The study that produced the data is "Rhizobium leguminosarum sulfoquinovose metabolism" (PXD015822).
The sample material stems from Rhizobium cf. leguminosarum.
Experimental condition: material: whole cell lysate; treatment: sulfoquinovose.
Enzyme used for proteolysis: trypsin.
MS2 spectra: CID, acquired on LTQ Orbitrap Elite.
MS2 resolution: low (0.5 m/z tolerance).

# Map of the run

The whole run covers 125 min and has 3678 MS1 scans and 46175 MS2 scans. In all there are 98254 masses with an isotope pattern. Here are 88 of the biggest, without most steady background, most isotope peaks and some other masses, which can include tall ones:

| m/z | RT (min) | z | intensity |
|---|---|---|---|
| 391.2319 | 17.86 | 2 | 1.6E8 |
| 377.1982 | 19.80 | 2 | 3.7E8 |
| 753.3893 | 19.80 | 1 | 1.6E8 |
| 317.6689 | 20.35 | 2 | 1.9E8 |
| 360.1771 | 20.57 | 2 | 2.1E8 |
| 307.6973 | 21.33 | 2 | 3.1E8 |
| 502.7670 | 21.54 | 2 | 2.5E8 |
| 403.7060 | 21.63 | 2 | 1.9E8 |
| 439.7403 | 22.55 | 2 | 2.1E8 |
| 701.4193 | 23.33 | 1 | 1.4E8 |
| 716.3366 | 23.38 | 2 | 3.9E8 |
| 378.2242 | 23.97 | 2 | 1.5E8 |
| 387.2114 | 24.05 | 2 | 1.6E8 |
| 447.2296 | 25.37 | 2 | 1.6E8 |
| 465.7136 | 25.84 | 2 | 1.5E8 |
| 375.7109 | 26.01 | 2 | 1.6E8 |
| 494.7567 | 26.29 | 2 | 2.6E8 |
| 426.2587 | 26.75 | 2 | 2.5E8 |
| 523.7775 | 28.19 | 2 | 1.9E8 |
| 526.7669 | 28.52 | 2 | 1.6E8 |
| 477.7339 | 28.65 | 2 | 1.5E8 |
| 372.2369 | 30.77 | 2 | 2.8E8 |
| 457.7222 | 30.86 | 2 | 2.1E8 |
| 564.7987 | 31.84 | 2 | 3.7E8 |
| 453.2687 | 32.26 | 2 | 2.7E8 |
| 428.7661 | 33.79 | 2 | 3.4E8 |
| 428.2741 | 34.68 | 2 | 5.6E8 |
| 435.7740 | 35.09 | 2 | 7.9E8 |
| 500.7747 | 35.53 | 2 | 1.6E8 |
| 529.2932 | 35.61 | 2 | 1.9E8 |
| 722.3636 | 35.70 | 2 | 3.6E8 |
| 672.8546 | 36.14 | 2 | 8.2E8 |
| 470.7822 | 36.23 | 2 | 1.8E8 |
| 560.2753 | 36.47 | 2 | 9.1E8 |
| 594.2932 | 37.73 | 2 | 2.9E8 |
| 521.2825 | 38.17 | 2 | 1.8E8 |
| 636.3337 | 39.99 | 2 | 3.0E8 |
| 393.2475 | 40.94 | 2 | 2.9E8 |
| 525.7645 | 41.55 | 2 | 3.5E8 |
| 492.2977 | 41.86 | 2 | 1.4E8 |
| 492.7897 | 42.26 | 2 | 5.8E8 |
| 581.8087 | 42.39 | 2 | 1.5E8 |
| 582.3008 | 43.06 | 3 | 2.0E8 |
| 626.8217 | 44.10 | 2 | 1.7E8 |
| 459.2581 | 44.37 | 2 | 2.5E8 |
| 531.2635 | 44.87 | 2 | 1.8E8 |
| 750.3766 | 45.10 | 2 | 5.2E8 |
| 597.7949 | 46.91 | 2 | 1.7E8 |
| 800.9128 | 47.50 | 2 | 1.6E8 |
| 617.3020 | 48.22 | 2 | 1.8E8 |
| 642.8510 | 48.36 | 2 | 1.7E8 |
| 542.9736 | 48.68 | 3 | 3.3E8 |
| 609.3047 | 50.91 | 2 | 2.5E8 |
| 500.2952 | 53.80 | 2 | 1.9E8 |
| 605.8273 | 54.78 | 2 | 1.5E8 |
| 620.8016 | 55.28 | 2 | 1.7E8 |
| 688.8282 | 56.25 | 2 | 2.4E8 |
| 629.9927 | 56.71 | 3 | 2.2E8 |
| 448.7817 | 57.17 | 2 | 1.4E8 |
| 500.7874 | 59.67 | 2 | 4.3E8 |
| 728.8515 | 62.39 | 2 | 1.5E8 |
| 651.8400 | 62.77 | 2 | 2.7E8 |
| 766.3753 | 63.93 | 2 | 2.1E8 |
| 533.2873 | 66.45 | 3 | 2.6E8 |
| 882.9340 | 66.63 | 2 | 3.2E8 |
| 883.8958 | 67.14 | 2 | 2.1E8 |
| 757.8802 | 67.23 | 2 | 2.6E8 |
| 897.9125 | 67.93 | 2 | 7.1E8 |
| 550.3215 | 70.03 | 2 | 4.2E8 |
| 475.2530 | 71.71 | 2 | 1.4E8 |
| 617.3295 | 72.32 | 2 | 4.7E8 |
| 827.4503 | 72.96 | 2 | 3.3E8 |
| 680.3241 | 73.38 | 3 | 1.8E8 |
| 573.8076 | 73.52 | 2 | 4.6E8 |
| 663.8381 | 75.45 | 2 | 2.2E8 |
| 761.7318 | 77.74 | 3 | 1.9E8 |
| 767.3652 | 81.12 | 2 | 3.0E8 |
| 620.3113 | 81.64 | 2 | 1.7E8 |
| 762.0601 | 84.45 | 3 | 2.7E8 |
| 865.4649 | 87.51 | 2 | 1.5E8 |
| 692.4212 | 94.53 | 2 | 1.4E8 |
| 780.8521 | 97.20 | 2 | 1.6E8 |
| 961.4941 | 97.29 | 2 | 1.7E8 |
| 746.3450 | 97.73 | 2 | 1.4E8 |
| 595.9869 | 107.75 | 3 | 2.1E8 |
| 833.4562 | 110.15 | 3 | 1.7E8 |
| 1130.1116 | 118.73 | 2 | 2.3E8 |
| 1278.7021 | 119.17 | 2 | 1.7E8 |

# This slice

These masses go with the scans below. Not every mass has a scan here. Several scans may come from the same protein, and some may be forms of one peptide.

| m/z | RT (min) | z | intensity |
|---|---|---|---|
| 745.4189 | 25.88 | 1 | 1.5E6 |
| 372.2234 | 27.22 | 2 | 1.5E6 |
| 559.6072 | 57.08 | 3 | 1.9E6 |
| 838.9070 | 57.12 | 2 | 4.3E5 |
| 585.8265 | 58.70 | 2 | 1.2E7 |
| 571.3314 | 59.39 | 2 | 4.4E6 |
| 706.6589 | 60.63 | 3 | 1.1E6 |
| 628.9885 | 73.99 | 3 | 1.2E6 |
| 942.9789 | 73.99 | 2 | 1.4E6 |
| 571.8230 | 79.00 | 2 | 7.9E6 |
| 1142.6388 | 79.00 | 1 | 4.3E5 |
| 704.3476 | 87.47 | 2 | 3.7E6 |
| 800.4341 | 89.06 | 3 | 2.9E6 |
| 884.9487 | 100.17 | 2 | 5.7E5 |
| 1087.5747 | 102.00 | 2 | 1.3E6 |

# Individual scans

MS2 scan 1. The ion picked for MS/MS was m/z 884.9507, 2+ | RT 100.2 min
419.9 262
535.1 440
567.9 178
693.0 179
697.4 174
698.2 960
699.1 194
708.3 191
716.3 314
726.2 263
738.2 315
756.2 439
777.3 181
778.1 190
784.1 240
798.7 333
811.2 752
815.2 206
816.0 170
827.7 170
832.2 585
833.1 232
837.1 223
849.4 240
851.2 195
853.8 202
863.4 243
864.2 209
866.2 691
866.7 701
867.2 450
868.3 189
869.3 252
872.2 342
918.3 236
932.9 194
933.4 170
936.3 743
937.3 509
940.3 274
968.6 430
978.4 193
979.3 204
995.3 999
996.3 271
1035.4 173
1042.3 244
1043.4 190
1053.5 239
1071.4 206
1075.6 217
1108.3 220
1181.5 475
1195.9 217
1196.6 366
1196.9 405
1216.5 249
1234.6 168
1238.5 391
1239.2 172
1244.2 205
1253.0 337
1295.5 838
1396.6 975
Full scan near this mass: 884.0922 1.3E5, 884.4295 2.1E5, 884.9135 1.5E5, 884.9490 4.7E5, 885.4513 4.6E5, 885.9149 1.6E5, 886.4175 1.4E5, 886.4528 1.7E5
Matches: {"TASITGGWIALYDC(cam)LK": "confident, 99%"}
Identified fragments:
y4: 535.1
y5: 698.2
y5 iso1: 699.1
b8-H2O: 756.2
y14++: 798.7
y6: 811.2
b9-H2O: 869.3
b10-H2O: 940.3
y8-NH3: 978.4
y8: 995.3
y8 iso1: 996.3
b11-H2O: 1053.5
b11: 1071.4
y9: 1181.5
b12-H2O: 1216.5
b12: 1234.6
y10: 1238.5
y11: 1295.5
y12: 1396.6

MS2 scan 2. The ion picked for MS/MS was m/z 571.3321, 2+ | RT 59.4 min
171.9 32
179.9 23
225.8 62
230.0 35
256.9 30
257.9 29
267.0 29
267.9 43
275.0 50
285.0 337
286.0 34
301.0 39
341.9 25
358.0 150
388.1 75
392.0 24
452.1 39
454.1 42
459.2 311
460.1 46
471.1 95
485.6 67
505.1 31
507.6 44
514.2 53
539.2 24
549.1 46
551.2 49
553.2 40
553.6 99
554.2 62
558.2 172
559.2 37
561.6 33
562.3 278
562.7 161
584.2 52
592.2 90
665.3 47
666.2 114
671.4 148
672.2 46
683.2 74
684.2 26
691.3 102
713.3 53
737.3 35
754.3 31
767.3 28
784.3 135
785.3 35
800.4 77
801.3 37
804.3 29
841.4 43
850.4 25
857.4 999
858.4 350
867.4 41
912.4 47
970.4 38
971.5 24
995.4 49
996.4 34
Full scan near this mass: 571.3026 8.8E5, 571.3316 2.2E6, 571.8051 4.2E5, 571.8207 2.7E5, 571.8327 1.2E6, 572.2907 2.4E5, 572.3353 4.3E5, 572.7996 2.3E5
Matches: {"NGIGELVALQK": "confident, 99%"}
Identified fragments:
b2: 171.9
b3-H2O: 267.0
b3-NH3: 267.9
y2: 275.0
b3: 285.0
y3: 388.1
b5-NH3: 454.1
y4: 459.2
y4 iso1: 460.1
b5: 471.1
y10++: 514.2
y5: 558.2
y5 iso1: 559.2
precursor-H2O++: 562.3
b6: 584.2
b7-H2O: 665.3
b7-NH3: 666.2
y6: 671.4
y6 iso1: 672.2
b7: 683.2
b7 iso1: 684.2
b8-NH3: 737.3
b8: 754.3
y7: 800.4
y7 iso1: 801.3
b9-NH3: 850.4
y8: 857.4
y8 iso1: 858.4
b9: 867.4
y9: 970.4
y9 iso1: 971.5
b10: 995.4
b10 iso1: 996.4

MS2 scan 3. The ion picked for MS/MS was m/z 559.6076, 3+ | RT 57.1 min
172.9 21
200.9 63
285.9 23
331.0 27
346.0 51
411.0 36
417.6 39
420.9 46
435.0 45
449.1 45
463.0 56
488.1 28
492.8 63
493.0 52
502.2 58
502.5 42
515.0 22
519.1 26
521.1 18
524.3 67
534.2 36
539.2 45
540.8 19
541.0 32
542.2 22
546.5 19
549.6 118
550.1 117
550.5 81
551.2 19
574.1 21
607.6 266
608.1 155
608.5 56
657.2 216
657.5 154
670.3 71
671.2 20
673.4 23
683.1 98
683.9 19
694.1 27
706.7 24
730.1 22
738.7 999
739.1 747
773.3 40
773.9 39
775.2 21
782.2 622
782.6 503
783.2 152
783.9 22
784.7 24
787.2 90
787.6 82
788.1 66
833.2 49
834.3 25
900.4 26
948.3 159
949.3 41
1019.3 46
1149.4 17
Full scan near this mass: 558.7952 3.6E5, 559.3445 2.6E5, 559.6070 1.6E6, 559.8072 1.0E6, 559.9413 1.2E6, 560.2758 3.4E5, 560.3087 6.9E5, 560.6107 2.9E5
Matches: {"ISYVGEQGWELHMK": "confident, 99%"}
Identified fragments:
a2: 172.9
b2: 200.9
b3-H2O: 346.0
b8++: 417.6
b4: 463.0
y10++: 607.6
y11++: 657.5
y12++: 738.7
y13++: 782.2
y7: 900.4
b10: 1149.4

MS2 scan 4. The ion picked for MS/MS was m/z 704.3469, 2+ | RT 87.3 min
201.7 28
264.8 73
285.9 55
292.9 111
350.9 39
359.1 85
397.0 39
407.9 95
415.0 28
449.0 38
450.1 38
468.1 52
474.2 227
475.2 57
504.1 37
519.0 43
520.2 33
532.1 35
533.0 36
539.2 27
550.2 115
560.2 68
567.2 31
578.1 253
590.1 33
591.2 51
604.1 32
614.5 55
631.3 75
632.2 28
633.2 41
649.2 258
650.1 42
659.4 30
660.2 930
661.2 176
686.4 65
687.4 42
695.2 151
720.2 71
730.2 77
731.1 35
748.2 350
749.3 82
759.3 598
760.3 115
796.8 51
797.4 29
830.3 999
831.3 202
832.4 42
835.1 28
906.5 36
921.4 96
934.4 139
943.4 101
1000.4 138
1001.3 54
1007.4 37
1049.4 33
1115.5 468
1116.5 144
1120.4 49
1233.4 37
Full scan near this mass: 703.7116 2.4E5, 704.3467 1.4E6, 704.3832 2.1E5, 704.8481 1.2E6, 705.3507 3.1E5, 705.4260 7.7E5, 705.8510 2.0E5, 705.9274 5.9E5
Matches: {"YEDGLAVWDALR": "confident, 99%"}
Identified fragments:
b2: 292.9
y3: 359.1
b3: 407.9
y4: 474.2
y4 iso1: 475.2
a5: 550.2
b5-H2O: 560.2
b5: 578.1
b6-H2O: 631.3
b6-H2O iso1: 632.2
b6: 649.2
b6 iso1: 650.1
y5: 660.2
y5 iso1: 661.2
precursor-H2O++: 695.2
a7: 720.2
b7-H2O: 730.2
b7-H2O iso1: 731.1
b7: 748.2
b7 iso1: 749.3
y6: 759.3
y6 iso1: 760.3
y7: 830.3
y7 iso1: 831.3
b8: 934.4
y8: 943.4
y9: 1000.4
y9 iso1: 1001.3
b9: 1049.4
y10: 1115.5
y10 iso1: 1116.5
b10: 1120.4
b11: 1233.4

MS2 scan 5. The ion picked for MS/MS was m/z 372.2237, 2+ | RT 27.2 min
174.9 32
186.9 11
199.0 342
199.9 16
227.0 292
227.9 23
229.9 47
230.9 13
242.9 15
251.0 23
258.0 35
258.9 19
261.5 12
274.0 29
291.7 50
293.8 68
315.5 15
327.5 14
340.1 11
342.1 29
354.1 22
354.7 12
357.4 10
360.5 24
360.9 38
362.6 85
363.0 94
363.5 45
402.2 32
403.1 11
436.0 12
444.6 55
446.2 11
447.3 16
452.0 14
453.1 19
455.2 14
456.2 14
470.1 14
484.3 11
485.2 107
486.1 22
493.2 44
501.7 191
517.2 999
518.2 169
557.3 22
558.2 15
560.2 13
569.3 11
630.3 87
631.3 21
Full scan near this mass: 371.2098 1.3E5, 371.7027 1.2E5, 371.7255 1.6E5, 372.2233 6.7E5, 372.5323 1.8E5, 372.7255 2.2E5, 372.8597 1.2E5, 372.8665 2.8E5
Matches: {"LLGGEVR": "likely, 80%"}
Identified fragments:
y1: 174.9
a2: 199.0
b2: 227.0
y2: 274.0
precursor-H2O++: 363.0
y5: 517.2
y5 iso1: 518.2
y6: 630.3
y6 iso1: 631.3

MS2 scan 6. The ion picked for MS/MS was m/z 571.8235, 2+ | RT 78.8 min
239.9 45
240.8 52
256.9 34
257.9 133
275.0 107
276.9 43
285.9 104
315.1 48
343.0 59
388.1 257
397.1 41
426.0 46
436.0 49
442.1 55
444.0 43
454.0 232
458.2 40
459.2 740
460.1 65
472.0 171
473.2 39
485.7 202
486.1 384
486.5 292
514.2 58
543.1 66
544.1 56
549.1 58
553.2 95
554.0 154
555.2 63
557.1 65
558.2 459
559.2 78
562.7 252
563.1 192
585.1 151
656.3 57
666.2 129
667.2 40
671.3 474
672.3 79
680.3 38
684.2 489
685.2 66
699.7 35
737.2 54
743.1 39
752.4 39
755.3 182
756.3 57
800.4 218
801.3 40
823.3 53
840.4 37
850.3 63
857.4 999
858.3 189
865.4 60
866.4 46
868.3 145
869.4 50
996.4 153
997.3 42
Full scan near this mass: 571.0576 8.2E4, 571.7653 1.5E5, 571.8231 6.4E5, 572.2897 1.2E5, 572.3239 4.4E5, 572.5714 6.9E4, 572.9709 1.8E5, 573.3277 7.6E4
Compared with scan 2, this peptide measures about 0.98 Da heavier. The peaks in common include that scan's y2, y3, y4, y5, y6, y7, y8 and y10++.
Matches: {"N(deam)GIGELVALQK": "confident, 99%"}
Identified fragments:
a3 or y2-NH3: 257.9
y2: 275.0
b3: 285.9
a4: 315.1
b4: 343.0
y3: 388.1
y4-NH3: 442.1
a5: 444.0
b5-H2O: 454.0
y4: 459.2
y4 iso1: 460.1
b5: 472.0
b5 iso1: 473.2
y9++: 486.1
y10++: 514.2
a6: 557.1
y5: 558.2
y5 iso1: 559.2
precursor-H2O++: 562.7
b6: 585.1
b7-H2O: 666.2
y6: 671.3
y6 iso1: 672.3
b7: 684.2
b7 iso1: 685.2
b8-H2O: 737.2
b8: 755.3
b8 iso1: 756.3
y7: 800.4
y7 iso1: 801.3
b9-H2O: 850.3
y8: 857.4
y8 iso1: 858.3
b9: 868.3
b9 iso1: 869.4
b10: 996.4
b10 iso1: 997.3

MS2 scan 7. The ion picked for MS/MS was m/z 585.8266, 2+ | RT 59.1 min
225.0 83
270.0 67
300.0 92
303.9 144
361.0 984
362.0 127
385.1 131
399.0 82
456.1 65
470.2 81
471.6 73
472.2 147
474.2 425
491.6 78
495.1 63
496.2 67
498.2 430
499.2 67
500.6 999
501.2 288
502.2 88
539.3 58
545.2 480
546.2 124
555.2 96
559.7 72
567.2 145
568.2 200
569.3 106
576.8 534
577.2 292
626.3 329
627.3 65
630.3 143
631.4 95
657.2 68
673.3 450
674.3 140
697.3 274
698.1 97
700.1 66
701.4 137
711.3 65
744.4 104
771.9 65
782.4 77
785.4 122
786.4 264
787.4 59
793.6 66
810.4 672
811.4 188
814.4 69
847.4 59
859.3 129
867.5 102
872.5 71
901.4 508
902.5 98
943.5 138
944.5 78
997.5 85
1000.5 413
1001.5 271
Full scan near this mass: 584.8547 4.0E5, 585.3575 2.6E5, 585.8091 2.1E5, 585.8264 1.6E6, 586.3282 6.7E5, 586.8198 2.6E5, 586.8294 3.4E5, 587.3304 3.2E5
Matches: {"AVVDLQALGER": "confident, 99%"}
Identified fragments:
b3: 270.0
y3: 361.0
y3 iso1: 362.0
b4: 385.1
y4-H2O: 456.1
a5: 470.2
y4: 474.2
b5: 498.2
b5 iso1: 499.2
y9++: 500.6
y5: 545.2
y5 iso1: 546.2
precursor-H2O++: 576.8
b6: 626.3
b6 iso1: 627.3
y6: 673.3
y6 iso1: 674.3
b7: 697.3
b7 iso1: 698.1
a8: 782.4
y7: 786.4
y7 iso1: 787.4
b8: 810.4
b8 iso1: 811.4
b9: 867.5
y8: 901.4
y8 iso1: 902.5
y9: 1000.5
y9 iso1: 1001.5

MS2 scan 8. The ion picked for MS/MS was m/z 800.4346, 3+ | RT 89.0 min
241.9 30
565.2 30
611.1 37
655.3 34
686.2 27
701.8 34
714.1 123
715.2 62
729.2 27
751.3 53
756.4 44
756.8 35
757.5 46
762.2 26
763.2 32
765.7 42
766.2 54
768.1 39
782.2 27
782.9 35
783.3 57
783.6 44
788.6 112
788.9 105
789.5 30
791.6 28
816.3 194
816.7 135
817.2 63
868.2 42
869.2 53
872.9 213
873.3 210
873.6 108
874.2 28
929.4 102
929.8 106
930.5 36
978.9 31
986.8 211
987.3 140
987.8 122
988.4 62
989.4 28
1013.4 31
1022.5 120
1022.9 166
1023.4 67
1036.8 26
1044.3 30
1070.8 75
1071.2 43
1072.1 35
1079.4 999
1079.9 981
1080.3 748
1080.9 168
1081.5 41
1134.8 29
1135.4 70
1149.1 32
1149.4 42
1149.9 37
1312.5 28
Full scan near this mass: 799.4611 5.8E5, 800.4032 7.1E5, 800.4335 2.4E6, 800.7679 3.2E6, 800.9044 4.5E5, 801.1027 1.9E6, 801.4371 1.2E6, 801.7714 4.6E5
Matches: {"LQNADLLTQYNLIEADLARPK": "probable, 90%"}
Identified fragments:
b6: 655.3
y12++: 701.8
y13++: 766.2
y14++: 816.3
y15++: 872.9
y16++: 929.8
y17++: 986.8
y18++: 1022.9
y19++: 1079.4

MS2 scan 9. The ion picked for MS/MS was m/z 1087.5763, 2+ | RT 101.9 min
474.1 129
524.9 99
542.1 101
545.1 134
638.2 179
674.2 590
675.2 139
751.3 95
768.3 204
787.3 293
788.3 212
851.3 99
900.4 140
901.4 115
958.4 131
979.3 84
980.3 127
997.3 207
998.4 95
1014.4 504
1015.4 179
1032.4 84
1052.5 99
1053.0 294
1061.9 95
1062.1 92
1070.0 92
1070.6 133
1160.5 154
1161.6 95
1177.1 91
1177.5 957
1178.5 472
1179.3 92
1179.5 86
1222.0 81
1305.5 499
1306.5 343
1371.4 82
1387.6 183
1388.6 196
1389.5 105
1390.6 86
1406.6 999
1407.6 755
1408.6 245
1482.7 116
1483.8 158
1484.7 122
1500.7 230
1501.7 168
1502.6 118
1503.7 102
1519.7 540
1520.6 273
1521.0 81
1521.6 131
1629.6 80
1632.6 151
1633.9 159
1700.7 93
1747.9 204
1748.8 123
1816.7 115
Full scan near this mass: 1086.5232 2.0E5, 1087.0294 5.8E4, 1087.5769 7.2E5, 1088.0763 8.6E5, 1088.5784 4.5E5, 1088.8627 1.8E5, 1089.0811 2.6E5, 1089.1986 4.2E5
Matches: {"LQNADLLTQYNLIEADLAR": "confident, 99%"}
Identified fragments:
y4: 474.1
b5: 542.1
y5: 545.1
b6-NH3: 638.2
y6: 674.2
y6 iso1: 675.2
b7-NH3: 751.3
b7: 768.3
y7: 787.3
b8-H2O: 851.3
y8: 900.4
b9-H2O: 979.3
b9-NH3: 980.3
y9: 1014.4
y9 iso1: 1015.4
b10: 1160.5
b10 iso1: 1161.6
y10: 1177.5
y10 iso1: 1178.5
y11: 1305.5
y11 iso1: 1306.5
b12: 1387.6
y12-H2O: 1388.6
y12-H2O iso1: 1389.5
y12: 1406.6
y12 iso1: 1407.6
b13-H2O: 1482.7
b13: 1500.7
y13: 1519.7
y13 iso1: 1520.6
b14: 1629.6
b15: 1700.7
y15: 1747.9
y15 iso1: 1748.8

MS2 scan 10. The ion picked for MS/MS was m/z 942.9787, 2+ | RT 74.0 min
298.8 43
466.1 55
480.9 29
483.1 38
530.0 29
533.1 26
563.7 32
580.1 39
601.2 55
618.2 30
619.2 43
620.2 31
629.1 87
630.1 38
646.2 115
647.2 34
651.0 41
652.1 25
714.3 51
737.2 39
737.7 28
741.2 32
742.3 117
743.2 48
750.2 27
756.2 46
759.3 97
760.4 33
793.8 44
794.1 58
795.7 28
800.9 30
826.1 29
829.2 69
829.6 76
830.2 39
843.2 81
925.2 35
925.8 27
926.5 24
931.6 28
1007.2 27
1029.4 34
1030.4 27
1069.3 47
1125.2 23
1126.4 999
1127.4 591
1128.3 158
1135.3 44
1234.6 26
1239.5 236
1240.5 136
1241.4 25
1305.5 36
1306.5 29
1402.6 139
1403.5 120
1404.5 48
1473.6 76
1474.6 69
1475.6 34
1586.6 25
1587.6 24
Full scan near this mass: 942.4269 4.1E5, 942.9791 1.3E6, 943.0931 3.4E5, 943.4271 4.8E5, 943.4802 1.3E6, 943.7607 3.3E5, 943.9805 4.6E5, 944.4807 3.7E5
Matches: {"NIALAYLPWSHC(cam)QVGR": "confident, 99%"}
Identified fragments:
b5-NH3: 466.1
b5: 483.1
y9++: 563.7
y5-H2O: 601.2
a6: 618.2
y5: 619.2
b6-NH3: 629.1
b6-NH3 iso1: 630.1
b6: 646.2
b6 iso1: 647.2
y12++: 737.2
b7-NH3: 742.3
b7-NH3 iso1: 743.2
y6: 756.2
b7: 759.3
b7 iso1: 760.4
y13++: 793.8
y7-NH3: 826.1
y7: 843.2
y8: 1029.4
y8 iso1: 1030.4
y9: 1126.4
y9 iso1: 1127.4
y10: 1239.5
y10 iso1: 1240.5
y11: 1402.6
y11 iso1: 1403.5
y12: 1473.6
y12 iso1: 1474.6
y13: 1586.6
y13 iso1: 1587.6

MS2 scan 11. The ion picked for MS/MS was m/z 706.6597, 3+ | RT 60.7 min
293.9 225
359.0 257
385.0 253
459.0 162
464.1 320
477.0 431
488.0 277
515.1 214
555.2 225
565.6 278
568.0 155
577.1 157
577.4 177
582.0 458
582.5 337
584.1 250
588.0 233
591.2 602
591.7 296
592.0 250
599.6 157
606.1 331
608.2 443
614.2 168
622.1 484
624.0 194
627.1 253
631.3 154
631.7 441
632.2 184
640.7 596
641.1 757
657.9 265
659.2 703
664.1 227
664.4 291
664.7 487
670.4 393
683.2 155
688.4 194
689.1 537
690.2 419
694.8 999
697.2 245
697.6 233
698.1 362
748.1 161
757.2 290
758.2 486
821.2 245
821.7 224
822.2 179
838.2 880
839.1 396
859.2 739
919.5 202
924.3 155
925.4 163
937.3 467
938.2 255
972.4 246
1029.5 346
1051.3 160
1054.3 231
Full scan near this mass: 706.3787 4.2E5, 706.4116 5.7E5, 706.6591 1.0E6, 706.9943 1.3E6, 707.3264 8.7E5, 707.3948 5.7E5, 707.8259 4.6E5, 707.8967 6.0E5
Matches: {"EHQPAMLC(cam)TLVMTENTDK": "possible, 60%"}
Identified fragments:
y4-H2O: 459.0
y4: 477.0
y5-H2O: 588.0
b10++: 591.2
y5: 606.1
b11++: 641.1
b12-H2O++: 697.2
b13++: 757.2
b14++: 821.7
y7: 838.2
y7 iso1: 839.1
y8: 937.3
y8 iso1: 938.2

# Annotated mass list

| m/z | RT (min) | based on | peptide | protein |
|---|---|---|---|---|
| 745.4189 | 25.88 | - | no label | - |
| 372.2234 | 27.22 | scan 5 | LLGGEVR (uncertain) | L-alanine-DL-glutamate epimerase-like enolase superfamily enzyme (A0A7Z0IX50), if the peptide is right |
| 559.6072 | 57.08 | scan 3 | ISYVGEQGWELHMK | FAD-dependent oxidoreductase (A0A444IAV9) |
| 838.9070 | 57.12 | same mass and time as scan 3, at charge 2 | ISYVGEQGWELHMK | FAD-dependent oxidoreductase (A0A444IAV9) |
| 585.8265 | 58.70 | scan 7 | AVVDLQALGER | rph |
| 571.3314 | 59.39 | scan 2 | NGIGELVALQK | rph |
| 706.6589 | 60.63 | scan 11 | EHQPAMLC(cam)TLVMTENTDK (uncertain) | FAD-dependent oxidoreductase (A0A444IAV9), if the peptide is right |
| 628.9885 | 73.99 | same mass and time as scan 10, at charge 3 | NIALAYLPWSHC(cam)QVGR | FAD-dependent oxidoreductase (A0A444IAV9) |
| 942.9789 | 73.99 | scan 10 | NIALAYLPWSHC(cam)QVGR | FAD-dependent oxidoreductase (A0A444IAV9) |
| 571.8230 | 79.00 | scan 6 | N(deam)GIGELVALQK | rph |
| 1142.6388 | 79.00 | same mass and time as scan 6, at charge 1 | N(deam)GIGELVALQK | rph |
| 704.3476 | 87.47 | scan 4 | YEDGLAVWDALR | FAD-dependent oxidoreductase (A0A444IAV9) |
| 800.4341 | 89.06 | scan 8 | LQNADLLTQYNLIEADLARPK | FAD-dependent oxidoreductase (A0A444IAV9) |
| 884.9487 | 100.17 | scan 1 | TASITGGWIALYDC(cam)LK | rph |
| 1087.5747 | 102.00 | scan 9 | LQNADLLTQYNLIEADLAR | FAD-dependent oxidoreductase (A0A444IAV9) |

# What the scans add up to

- Scans 1, 2, 6 and 7: 3 peptides of Ribonuclease PH (rph, B5ZMW8, Rhizobium leguminosarum). These scans cover residues 100-110, 127-142 and 224-234 of its 239 residues.
- Scans 3, 4, 8, 9 and 10: 5 peptides of FAD-dependent oxidoreductase (EHI47_03300, A0A444IAV9, Rhizobium leguminosarum). These scans cover residues 656-681, 705-725 and 805-820 of its 853 residues. Scan 11 may belong here too.